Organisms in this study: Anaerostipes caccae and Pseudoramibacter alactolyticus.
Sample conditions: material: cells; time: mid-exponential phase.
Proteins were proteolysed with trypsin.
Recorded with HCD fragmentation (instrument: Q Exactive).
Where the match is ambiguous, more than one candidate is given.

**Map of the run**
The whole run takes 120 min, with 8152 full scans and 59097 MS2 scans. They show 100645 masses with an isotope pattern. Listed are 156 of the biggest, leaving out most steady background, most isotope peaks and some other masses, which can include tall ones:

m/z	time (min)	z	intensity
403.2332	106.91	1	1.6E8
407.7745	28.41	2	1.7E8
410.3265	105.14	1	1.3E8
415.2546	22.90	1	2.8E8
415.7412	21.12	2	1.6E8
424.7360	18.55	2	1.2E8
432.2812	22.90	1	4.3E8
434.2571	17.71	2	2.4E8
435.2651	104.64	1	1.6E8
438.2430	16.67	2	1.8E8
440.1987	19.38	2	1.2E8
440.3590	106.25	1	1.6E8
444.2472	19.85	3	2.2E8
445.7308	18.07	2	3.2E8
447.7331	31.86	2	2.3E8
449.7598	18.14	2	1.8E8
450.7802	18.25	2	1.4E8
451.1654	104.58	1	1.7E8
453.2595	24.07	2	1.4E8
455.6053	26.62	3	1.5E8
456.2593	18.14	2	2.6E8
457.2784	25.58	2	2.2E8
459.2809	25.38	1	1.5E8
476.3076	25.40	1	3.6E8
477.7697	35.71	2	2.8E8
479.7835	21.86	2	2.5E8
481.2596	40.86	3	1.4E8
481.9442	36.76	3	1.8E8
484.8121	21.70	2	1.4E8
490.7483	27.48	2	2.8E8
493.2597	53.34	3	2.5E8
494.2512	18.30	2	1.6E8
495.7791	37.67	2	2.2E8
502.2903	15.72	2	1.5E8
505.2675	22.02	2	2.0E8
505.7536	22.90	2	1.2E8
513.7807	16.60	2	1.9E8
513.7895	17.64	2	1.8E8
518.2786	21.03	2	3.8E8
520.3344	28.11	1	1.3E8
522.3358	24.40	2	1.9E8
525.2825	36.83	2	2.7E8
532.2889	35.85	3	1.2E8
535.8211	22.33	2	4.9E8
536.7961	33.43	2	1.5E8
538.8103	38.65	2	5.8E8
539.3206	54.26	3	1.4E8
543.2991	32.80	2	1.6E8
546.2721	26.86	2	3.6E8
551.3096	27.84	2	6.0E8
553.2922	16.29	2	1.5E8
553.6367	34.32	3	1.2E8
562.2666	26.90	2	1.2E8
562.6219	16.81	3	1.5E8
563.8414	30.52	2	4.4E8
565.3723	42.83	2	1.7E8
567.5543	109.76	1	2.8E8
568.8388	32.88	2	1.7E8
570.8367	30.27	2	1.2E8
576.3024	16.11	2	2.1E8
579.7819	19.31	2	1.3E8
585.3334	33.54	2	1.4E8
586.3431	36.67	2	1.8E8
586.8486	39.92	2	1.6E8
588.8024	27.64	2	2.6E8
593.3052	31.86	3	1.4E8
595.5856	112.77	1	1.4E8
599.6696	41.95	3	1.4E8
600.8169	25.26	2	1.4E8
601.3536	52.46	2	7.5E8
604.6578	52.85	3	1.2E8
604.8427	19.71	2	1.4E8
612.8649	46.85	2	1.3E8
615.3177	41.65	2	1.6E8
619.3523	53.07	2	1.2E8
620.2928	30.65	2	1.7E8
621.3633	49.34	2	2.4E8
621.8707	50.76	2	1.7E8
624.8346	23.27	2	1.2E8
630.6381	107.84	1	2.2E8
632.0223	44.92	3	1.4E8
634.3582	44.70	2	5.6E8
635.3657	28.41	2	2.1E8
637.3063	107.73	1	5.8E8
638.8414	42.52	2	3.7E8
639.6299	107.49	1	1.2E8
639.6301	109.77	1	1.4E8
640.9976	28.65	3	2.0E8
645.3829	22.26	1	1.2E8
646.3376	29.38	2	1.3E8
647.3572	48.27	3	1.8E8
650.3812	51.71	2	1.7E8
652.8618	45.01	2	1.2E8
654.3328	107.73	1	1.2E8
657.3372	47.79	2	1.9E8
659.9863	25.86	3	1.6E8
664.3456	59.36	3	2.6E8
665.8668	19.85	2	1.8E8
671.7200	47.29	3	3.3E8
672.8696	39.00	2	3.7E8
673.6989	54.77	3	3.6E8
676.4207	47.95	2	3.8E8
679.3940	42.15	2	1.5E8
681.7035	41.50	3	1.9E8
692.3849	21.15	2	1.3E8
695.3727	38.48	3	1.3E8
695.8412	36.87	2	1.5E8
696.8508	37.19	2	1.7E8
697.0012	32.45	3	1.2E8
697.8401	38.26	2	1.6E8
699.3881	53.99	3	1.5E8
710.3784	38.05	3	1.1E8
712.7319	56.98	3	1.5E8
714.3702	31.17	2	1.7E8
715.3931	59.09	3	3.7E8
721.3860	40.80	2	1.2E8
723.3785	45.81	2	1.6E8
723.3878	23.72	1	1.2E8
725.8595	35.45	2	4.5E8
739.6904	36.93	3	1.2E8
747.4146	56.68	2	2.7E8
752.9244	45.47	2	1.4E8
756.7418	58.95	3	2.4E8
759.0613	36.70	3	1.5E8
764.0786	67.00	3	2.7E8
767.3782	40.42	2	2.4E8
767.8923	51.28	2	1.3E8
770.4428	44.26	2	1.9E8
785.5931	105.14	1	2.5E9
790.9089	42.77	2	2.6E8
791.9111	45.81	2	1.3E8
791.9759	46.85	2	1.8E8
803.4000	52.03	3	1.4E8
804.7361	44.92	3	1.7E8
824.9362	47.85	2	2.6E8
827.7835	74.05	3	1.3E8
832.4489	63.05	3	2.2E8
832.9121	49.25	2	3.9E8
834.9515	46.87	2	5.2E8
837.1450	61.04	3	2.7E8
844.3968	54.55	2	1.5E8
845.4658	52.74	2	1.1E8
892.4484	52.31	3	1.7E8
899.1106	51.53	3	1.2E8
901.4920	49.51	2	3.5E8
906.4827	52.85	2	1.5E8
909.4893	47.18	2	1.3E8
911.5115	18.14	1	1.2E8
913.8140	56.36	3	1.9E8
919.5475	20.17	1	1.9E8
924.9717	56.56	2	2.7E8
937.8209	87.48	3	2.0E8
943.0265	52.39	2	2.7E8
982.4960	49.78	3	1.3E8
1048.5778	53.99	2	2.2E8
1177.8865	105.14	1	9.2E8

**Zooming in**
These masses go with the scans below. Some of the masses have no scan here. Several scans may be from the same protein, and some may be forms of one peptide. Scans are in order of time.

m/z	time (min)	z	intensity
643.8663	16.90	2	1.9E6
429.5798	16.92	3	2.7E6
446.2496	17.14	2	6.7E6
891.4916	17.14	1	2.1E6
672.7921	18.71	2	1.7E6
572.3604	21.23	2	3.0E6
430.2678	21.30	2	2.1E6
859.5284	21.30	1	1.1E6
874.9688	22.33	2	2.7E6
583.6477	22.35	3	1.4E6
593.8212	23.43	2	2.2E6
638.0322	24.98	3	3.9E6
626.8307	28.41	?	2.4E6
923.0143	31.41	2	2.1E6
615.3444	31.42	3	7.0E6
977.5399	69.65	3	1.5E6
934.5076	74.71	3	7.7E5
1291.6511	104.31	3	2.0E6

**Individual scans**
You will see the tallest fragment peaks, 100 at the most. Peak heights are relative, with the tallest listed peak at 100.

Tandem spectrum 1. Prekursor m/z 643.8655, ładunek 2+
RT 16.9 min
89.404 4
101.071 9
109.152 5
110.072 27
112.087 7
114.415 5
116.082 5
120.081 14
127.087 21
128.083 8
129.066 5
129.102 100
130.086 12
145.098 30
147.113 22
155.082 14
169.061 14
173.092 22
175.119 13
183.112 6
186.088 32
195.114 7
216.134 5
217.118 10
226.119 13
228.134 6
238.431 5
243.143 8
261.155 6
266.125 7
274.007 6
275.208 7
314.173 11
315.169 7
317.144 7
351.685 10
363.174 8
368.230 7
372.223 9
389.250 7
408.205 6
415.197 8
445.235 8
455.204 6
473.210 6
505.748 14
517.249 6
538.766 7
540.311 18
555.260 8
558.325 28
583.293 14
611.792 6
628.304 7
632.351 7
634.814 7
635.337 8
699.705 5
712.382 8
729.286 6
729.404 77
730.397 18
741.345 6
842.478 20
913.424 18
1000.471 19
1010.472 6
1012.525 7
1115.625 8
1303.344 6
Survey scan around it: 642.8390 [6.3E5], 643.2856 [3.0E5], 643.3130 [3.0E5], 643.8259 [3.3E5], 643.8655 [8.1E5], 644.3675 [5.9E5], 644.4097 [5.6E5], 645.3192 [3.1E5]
Fragment assignments: 147.113: y1 +K, 275.208: y2 +K, 389.250: y3 +N, 632.351: y5 +GW, 729.404: y6 +P, 173.092: b2 +TA, 317.144: b4 +GS, 445.235: b5 +K, 558.325: b6 +L, 1012.525: b10, 129.102: y1-H2O, 130.086: y1-NH3, 372.223: y3-NH3, 712.382: y6-NH3, 155.082: b2-H2O, 540.311: b6-H2O, 145.098: a2, 455.204: int(PGWN)
Putative IDs:
#1 TAGSKLPGWNKK: high, 99%
Source protein: Repeat protein (ANACAC_01693, B0MDQ0, Anaerostipes caccae)

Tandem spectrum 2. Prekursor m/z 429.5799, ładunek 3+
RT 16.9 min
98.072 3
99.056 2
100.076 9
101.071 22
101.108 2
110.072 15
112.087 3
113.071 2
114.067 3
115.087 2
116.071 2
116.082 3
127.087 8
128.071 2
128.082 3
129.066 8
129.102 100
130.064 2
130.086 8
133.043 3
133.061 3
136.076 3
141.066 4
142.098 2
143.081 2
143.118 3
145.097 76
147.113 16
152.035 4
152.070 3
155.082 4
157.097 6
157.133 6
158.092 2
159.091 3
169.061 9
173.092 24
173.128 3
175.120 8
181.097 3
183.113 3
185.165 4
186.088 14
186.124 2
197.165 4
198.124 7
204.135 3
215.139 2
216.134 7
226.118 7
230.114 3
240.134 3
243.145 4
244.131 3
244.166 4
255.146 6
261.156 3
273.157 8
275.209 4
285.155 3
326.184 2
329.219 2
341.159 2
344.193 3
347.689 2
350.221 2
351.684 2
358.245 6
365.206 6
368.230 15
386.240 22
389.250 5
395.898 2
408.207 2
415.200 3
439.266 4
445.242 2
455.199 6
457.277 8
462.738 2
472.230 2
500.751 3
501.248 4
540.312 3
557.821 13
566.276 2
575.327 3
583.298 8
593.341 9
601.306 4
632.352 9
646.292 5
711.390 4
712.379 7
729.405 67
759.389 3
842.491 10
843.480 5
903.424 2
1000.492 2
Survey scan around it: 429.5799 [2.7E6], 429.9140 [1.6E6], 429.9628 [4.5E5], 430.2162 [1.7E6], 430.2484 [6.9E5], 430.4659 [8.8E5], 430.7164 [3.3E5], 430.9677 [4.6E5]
The same neutral mass as scan 1, at another charge and at about the same time. Shared peaks include scan 1's b2, b5, y1, y2, y3, y5 and y6.
Fragment assignments: 147.113: y1 +K, 275.209: y2 +K, 389.250: y3 +N, 575.327: y4 +W, 632.352: y5 +G, 729.405: y6 +P, 365.206: y6^2, 842.491: y7 +L, 557.821: y10^2 +GSK, 593.341: y11^2 +A, 395.898: y11^3, 173.092: b2 +TA, 230.114: b3 +G, 445.242: b5 +SK, 129.102: y1-H2O, 130.086: y1-NH3, 712.379: y6-NH3, 155.082: b2-H2O, 540.312: b6-H2O, 145.097: a2, 255.146: int(GSK-H2O), 273.157: int(GSK), 329.219: int(SKL), 341.159: int(PGW), 344.193: int(AGSK), 386.240: int(GSKL), 583.298: int(PGWNK), 101.108: imm. K, 159.091: imm. W
Putative IDs:
#1 TAGSKLPGWNKK: high, 99%
Source protein: Repeat protein (ANACAC_01693, B0MDQ0, Anaerostipes caccae)

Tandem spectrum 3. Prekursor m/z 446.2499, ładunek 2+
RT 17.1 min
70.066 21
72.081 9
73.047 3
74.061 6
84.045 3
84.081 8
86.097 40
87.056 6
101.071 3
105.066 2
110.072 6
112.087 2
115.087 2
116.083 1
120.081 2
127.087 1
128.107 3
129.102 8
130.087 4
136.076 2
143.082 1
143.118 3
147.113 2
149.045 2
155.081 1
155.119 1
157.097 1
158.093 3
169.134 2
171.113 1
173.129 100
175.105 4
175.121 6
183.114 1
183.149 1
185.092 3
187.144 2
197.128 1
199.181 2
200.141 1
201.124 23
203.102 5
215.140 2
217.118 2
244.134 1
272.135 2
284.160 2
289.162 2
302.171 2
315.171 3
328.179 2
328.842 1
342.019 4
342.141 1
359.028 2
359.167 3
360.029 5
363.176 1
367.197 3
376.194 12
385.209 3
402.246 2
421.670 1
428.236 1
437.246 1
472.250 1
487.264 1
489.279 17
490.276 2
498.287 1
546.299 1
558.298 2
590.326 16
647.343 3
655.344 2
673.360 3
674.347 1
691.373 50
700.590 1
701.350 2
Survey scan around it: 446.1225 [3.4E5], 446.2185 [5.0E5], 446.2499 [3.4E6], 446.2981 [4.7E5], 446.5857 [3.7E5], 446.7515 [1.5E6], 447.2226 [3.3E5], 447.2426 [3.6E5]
Fragment assignments: 175.121: y1 +R, 289.162: y2 +N, 376.194: y3 +S, 489.279: y4 +L, 590.326: y5 +T, 691.373: y6 +T, 201.124: b2 +SI, 302.171: b3 +T, 158.093: y1-NH3, 272.135: y2-NH3, 359.167: y3-NH3, 472.250: y4-NH3, 673.360: y6-H2O, 674.347: y6-NH3, 183.114: b2-H2O, 284.160: b3-H2O, 385.209: b4-H2O, 498.287: b5-H2O, 173.129: a2, 437.246: parent-H2O^2, 185.092: int(TT-H2O), 187.144: int(IT-CO), 197.128: int(IT-H2O), 203.102: int(TT), 215.140: int(IT), 74.061: imm. T, 86.097: imm. L/I, 87.056: imm. N, 112.087: imm. R-NH3
Putative IDs:
#1 SITTLSNR: high, 99%
Source protein: Repeat protein (ANACAC_01693, B0MDQ0, Anaerostipes caccae)

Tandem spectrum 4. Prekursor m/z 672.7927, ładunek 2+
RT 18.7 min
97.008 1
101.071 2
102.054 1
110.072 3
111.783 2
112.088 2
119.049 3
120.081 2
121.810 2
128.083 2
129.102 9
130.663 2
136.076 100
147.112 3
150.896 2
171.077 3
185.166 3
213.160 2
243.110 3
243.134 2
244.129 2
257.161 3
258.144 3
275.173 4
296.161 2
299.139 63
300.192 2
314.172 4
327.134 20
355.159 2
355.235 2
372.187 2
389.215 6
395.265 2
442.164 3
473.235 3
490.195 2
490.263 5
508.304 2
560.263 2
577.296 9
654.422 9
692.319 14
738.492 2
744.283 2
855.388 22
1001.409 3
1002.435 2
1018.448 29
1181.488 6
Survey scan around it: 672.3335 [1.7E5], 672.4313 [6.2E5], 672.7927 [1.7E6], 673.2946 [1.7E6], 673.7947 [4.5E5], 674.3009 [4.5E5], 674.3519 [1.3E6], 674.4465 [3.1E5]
Fragment assignments: 147.112: y1 +K, 275.173: y2 +Q, 389.215: y3 +N, 490.263: y4 +T, 577.296: y5 +S, 692.319: y6 +D, 855.388: y7 +Y, 1018.448: y8 +Y, 327.134: b2 +YY, 490.195: b3 +Y, 129.102: y1-H2O, 257.161: y2-H2O, 258.144: y2-NH3, 372.187: y3-NH3, 473.235: y4-NH3, 560.263: y5-NH3, 1001.409: y8-NH3, 299.139: a2, 243.110: int(NQ), 442.164: int(YYD), 101.071: imm. Q, 136.076: imm. Y
Putative IDs:
#1 YYYYDSTNQK: high, 99%
Source protein: Repeat protein (ANACAC_01693, B0MDQ0, Anaerostipes caccae)

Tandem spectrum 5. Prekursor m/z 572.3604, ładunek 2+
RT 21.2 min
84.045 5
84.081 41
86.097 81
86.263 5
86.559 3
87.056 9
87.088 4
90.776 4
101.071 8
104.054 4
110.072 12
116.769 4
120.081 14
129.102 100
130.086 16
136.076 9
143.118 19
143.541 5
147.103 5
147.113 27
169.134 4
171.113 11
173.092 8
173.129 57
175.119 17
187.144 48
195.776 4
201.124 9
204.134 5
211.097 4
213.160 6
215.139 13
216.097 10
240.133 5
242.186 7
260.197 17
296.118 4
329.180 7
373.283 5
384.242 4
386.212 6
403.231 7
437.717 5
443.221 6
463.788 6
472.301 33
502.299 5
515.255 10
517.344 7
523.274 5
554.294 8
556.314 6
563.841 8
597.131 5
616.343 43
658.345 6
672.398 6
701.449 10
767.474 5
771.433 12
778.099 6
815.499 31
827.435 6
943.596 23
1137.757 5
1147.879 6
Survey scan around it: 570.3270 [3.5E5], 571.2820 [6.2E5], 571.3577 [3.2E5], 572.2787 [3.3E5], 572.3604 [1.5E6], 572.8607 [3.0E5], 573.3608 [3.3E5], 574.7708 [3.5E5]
Fragment assignments: 147.113: y1 +K, 260.197: y2 +L, 373.283: y3 +I, 701.449: y6 +TNL, 815.499: y7 +N, 943.596: y8 +K, 472.301: y8^2, 201.124: b2 +SL, 771.433: b7, 129.102: y1-H2O, 130.086: y1-NH3, 242.186: y2-H2O, 463.788: y8-NH3^2, 173.129: a2, 563.841: parent-NH3^2, 329.180: int(TNL), 84.081: imm. K-NH3, 86.097: imm. L/I, 87.056: imm. N
Putative IDs:
#1 SLKNTNLILK: high, 99%
Source protein: Repeat protein (ANACAC_01693, B0MDQ0, Anaerostipes caccae)

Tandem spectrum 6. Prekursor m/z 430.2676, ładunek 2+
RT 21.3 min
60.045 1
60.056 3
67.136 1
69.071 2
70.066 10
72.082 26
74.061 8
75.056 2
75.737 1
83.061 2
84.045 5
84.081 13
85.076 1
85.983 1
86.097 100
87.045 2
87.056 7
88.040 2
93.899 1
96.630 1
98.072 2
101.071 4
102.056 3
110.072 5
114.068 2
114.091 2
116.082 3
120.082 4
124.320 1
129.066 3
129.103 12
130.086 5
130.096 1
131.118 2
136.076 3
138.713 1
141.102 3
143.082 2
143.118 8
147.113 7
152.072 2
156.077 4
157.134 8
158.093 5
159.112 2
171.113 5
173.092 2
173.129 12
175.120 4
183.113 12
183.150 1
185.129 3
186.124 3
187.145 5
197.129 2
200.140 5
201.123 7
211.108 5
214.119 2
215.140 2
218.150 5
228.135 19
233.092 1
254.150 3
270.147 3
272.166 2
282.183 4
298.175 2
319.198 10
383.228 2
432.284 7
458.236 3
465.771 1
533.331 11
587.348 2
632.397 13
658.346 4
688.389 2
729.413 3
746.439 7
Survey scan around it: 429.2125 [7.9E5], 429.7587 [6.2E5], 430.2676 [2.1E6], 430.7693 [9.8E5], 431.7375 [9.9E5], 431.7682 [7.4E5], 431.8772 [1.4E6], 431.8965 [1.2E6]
Fragment assignments: 147.113: y1 +K, 218.150: y2 +A, 319.198: y3 +T, 432.284: y4 +L, 533.331: y5 +T, 632.397: y6 +V, 746.439: y7 +N, 228.135: b2 +LN, 129.103: y1-H2O, 130.086: y1-NH3, 201.123: y2-NH3, 729.413: y7-NH3, 211.108: b2-NH3, 200.140: a2, 173.092: int(TA), 186.124: int(NV-CO), 187.145: int(TL-CO), 197.129: int(TL-H2O), 214.119: int(NV), 215.140: int(TL), 72.082: imm. V, 74.061: imm. T, 84.081: imm. K-NH3, 86.097: imm. L/I, 87.056: imm. N
Putative IDs:
#1 LNVTLTAK: high, 99%
Source protein: Repeat protein (ANACAC_01693, B0MDQ0, Anaerostipes caccae)

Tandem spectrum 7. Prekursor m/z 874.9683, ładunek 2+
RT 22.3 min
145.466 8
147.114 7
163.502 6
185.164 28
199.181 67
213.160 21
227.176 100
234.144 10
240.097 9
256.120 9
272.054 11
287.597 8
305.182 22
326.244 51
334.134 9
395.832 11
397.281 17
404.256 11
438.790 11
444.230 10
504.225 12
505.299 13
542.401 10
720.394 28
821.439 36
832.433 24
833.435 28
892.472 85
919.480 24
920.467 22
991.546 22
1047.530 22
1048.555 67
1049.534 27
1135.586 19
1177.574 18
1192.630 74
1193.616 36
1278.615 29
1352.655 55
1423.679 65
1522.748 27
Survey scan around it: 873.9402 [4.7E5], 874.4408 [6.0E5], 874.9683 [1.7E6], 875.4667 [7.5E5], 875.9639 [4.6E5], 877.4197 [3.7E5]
Fragment assignments: 147.114: y1 +K, 234.144: y2 +S, 305.182: y3 +A, 404.256: y4 +V, 505.299: y5 +T, 720.394: y7 +SQ, 821.439: y8 +T, 892.472: y9 +A, 991.546: y10 +V, 1048.555: y11 +G, 1135.586: y12 +S, 1192.630: y13 +G, 1352.655: y14 +C(+57.02), 1423.679: y15 +A, 1522.748: y16 +V, 227.176: b2 +II, 326.244: b3 +V, 397.281: b4 +A, 199.181: a2, 185.164: int(IV-CO), 213.160: int(IV), 444.230: int(IVAC(+57.02))
Putative IDs:
#1 IIVAC(+57.02)GSGVATSQTVASK: high, 99%
Source protein: PTS system, Lactose/Cellobiose specific IIB subunit (ANACAC_02150, B0MFQ1, Anaerostipes caccae)

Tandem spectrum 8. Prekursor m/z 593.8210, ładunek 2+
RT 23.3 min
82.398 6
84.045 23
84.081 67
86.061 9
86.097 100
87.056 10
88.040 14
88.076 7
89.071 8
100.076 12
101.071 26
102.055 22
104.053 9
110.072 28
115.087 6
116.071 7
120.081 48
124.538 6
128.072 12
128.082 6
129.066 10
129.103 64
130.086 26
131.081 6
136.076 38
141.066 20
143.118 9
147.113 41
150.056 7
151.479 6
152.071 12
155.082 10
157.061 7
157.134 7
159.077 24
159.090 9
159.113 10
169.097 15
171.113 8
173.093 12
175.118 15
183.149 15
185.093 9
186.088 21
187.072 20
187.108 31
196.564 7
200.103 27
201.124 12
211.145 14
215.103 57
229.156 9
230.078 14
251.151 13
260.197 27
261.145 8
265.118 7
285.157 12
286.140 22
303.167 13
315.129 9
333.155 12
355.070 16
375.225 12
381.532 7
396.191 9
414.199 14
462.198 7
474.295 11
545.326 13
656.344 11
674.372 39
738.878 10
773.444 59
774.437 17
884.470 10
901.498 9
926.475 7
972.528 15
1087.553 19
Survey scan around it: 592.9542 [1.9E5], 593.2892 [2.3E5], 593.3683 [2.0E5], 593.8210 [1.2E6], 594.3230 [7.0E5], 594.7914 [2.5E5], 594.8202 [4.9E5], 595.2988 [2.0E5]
Fragment assignments: 147.113: y1 +K, 260.197: y2 +L, 375.225: y3 +D, 474.295: y4 +V, 545.326: y5 +A, 674.372: y6 +E, 773.444: y7 +V, 901.498: y8 +Q, 972.528: y9 +A, 1087.553: y10 +D, 215.103: b2 +VD, 286.140: b3 +A, 414.199: b4 +Q, 129.103: y1-H2O, 130.086: y1-NH3, 884.470: y8-NH3, 396.191: b4-H2O, 187.108: a2, 315.129: int(DAQ), 84.045: imm. E-H2O, 84.081: imm. K-NH3, 86.097: imm. L/I, 88.040: imm. D, 101.071: imm. Q, 102.055: imm. E
Putative IDs:
#1 VDAQVEAVDLK: high, 99%
Source protein: PTS system, Lactose/Cellobiose specific IIB subunit (ANACAC_02150, B0MFQ1, Anaerostipes caccae)

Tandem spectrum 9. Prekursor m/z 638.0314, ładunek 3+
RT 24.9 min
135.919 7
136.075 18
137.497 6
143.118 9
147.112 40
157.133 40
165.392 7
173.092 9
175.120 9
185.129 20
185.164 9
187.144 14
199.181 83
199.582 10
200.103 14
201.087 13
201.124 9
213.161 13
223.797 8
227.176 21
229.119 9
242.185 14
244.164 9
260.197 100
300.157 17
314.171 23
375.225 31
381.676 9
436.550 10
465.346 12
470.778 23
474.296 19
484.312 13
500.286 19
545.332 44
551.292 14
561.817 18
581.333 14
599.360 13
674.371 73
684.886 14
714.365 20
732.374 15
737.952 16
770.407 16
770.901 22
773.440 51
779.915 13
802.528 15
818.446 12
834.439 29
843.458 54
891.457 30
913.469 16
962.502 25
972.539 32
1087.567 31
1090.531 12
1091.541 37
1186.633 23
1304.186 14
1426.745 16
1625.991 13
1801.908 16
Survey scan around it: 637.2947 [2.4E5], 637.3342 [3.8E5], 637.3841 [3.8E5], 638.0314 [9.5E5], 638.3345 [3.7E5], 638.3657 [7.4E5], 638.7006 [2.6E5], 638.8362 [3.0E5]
Compared with scan 8, the neutral mass is about 725.44 Da heavier. The peaks in common include that scan's y2, y3, y4, y5, y6, y7, y9 and y10.
Fragment assignments: 147.112: y1 +K, 260.197: y2 +L, 375.225: y3 +D, 474.296: y4 +V, 545.332: y5 +A, 674.371: y6 +E, 773.440: y7 +V, 972.539: y9 +AQ, 1087.567: y10 +D, 1186.633: y11 +V, 843.458: y15^2, 227.176: b2 +LL, 484.312: b4 +KE, 470.778: b8^2, 242.185: y2-H2O, 770.407: y14-H2O^2, 770.901: y14-NH3^2, 581.333: b5-NH3, 561.817: b10-NH3^2, 818.446: b15-NH3^2, 199.181: a2, 173.092: int(EA-CO), 200.103: int(AQ), 201.087: int(EA), 201.124: int(VE-CO), 229.119: int(VE), 300.157: int(VEA), 500.286: int(KENK)
Putative IDs:
#1 LLKENKVDAQVEAVDLK: high, 99%
Source protein: PTS system, Lactose/Cellobiose specific IIB subunit (ANACAC_02150, B0MFQ1, Anaerostipes caccae)
Probably co-isolated: AIEAGPYAELNK [z=2] - 185.129: b2, 314.171: b3, 834.439: y7, 891.457: y8, 962.502: y9, 1091.541: y10

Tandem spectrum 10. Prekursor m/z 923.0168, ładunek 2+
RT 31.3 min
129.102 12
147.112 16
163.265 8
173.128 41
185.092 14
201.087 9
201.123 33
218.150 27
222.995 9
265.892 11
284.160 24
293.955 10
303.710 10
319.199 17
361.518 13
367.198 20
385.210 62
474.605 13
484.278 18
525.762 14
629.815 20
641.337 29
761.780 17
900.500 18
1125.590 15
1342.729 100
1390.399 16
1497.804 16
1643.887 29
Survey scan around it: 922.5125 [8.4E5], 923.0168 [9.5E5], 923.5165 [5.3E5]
Fragment assignments: 147.112: y1 +K, 218.150: y2 +A, 319.199: y3 +T, 1342.729: y12, 1643.887: y15 +TTV, 201.123: b2 +TV, 129.102: y1-H2O, 284.160: b3-H2O, 385.210: b4-H2O, 484.278: b5-H2O, 173.128: a2
Putative IDs:
#1 TVTTVPDDRLNVTLTAK isolated at M+1: fairly high, 90%
Source protein: Repeat protein (ANACAC_01693, B0MDQ0, Anaerostipes caccae)

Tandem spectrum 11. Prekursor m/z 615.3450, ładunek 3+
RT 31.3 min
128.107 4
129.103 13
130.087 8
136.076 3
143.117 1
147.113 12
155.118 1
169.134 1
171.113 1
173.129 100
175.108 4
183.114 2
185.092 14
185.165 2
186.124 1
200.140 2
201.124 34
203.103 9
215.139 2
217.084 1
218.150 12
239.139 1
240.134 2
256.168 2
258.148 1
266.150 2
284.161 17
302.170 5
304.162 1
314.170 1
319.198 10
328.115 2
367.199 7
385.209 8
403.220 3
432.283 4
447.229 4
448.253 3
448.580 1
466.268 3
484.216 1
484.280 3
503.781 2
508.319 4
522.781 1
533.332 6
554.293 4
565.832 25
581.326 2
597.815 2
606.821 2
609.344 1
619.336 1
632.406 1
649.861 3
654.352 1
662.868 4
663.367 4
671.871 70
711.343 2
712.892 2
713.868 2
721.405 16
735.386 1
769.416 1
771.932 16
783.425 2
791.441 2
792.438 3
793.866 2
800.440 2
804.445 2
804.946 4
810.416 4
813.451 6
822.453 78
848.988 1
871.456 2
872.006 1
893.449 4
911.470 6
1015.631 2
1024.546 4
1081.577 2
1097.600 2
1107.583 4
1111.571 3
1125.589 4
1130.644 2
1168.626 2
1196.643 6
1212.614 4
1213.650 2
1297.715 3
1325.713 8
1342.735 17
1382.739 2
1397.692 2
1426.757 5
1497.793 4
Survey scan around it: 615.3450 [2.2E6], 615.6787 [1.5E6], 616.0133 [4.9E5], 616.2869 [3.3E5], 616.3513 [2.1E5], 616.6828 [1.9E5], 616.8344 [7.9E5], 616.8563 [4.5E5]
Compared with scan 6, the neutral mass is about 984.49 Da heavier. Recurring here: scan 6's y1, y2, y3, y4, y5 and y6. Shifted by that mass: that scan's b2 to 1212.614 (b11 here).
Fragment assignments: 147.113: y1 +K, 218.150: y2 +A, 319.198: y3 +T, 432.283: y4 +L, 533.332: y5 +T, 632.406: y6 +V, 1015.631: y9 +RLN, 508.319: y9^2, 1130.644: y10 +D, 565.832: y10^2, 1342.735: y12 +PD, 671.871: y12^2, 721.405: y13^2 +V, 771.932: y14^2 +T, 822.453: y15^2 +T, 201.124: b2 +TV, 302.170: b3 +T, 403.220: b4 +T, 1212.614: b11, 606.821: b11^2, 129.103: y1-H2O, 130.087: y1-NH3, 200.140: y2-H2O, 1325.713: y12-NH3, 662.868: y12-H2O^2, 712.892: y13-NH3^2, 813.451: y15-H2O^2, 183.114: b2-H2O, 284.161: b3-H2O, 385.209: b4-H2O, 484.280: b5-H2O, 581.326: b6-H2O, 597.815: b11-H2O^2, 173.129: a2, 609.344: parent-H2O^3, 175.108: int(TT-CO), 185.092: int(TT-H2O), 203.103: int(TT), 215.139: int(TL), 328.115: int(PDD), 484.216: int(PDDR), 711.343: int(PDDRLN), 663.367: y12-H2O^2 13C
Putative IDs:
#1 TVTTVPDDRLNVTLTAK: high, 99%
Source protein: Repeat protein (ANACAC_01693, B0MDQ0, Anaerostipes caccae)

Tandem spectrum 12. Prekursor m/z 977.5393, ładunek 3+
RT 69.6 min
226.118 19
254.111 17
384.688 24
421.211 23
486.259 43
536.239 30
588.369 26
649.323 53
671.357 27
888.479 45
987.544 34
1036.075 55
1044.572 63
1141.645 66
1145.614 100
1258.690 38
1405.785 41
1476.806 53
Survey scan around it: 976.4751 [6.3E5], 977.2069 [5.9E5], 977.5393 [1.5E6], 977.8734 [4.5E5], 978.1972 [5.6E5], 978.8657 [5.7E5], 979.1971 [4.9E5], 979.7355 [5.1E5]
Fragment assignments: 588.369: y5, 888.479: y8 +GQD, 987.544: y9 +V, 1044.572: y10 +G, 1145.614: y11 +T, 1258.690: y12 +L, 1405.785: y13 +F, 1476.806: y14 +A, 1036.075: y20^2, 486.259: b4, 649.323: b5 +Y, 421.211: int(KEY), 536.239: int(DKEY)
Putative IDs:
#1 IDKEYPIPVIN(+0.98)GIAFLTGVGQDAELKK isolated at M+1: fairly high, 90%
Source protein: PTS system, Lactose/Cellobiose specific IIB subunit (ANACAC_02150, B0MFQ1, Anaerostipes caccae)

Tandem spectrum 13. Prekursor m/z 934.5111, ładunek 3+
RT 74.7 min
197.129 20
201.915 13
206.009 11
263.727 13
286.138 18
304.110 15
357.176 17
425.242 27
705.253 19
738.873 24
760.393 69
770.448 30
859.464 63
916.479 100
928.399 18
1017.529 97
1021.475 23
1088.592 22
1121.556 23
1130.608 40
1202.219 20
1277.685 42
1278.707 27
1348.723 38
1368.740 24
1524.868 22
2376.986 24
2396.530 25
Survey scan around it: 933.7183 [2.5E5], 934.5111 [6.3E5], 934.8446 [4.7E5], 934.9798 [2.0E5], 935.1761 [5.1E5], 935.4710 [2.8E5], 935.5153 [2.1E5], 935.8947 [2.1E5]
Fragment assignments: 760.393: y7, 916.479: y9 +GV, 1017.529: y10 +T, 1130.608: y11 +L, 1277.685: y12 +F, 1348.723: y13 +A, 859.464: b7, 197.129: int(PV), 425.242: int(PVIN(+0.98))
Putative IDs:
#1 IDKEYPIPVIN(+0.98)GIAFLTGVGQDAELK: low, 50%
#2 IDKEYPIPVINGIAFLTGVGQDAELK isolated at M+1: very low, 35%
The extra dalton could be deamidation or an isotope peak.
Source protein: PTS system, Lactose/Cellobiose specific IIB subunit (ANACAC_02150, B0MFQ1, Anaerostipes caccae)

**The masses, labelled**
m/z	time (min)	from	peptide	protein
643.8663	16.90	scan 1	TAGSKLPGWNKK	Repeat protein (B0MDQ0)
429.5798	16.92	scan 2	TAGSKLPGWNKK	Repeat protein (B0MDQ0)
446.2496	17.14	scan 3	SITTLSNR	Repeat protein (B0MDQ0)
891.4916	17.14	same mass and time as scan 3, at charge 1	SITTLSNR	Repeat protein (B0MDQ0)
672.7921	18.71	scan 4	YYYYDSTNQK	Repeat protein (B0MDQ0)
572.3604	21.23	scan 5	SLKNTNLILK	Repeat protein (B0MDQ0)
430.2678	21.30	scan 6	LNVTLTAK	Repeat protein (B0MDQ0)
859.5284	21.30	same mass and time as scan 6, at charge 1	LNVTLTAK	Repeat protein (B0MDQ0)
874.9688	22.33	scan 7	IIVAC(+57.02)GSGVATSQTVASK	PTS system, Lactose/Cellobiose specific IIB subunit (B0MFQ1)
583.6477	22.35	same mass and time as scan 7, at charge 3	IIVAC(+57.02)GSGVATSQTVASK	PTS system, Lactose/Cellobiose specific IIB subunit (B0MFQ1)
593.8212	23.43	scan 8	VDAQVEAVDLK	PTS system, Lactose/Cellobiose specific IIB subunit (B0MFQ1)
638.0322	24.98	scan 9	LLKENKVDAQVEAVDLK	PTS system, Lactose/Cellobiose specific IIB subunit (B0MFQ1)
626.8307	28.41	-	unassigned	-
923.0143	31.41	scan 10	TVTTVPDDRLNVTLTAK isolated at M+1	Repeat protein (B0MDQ0)
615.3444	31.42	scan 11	TVTTVPDDRLNVTLTAK	Repeat protein (B0MDQ0)
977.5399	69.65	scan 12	IDKEYPIPVIN(+0.98)GIAFLTGVGQDAELKK isolated at M+1	PTS system, Lactose/Cellobiose specific IIB subunit (B0MFQ1)
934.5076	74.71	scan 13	IDKEYPIPVIN(+0.98)GIAFLTGVGQDAELK (uncertain)	PTS system, Lactose/Cellobiose specific IIB subunit (B0MFQ1)
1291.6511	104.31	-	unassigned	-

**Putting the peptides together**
- Scans 1, 2, 3, 4, 5, 6, 10 and 11: 6 peptides of Repeat protein (ANACAC_01693, B0MDQ0, Anaerostipes caccae). These scans cover residues 365-374, 380-399, 420-436 and 519-528 of its 542 residues.
- Scans 7, 8, 9, 12 and 13: 5 peptides of PTS system, Lactose/Cellobiose specific IIB subunit (ANACAC_02150, B0MFQ1, Anaerostipes caccae). These scans cover residues 4-21, 25-41 and 59-85 of its 91 residues.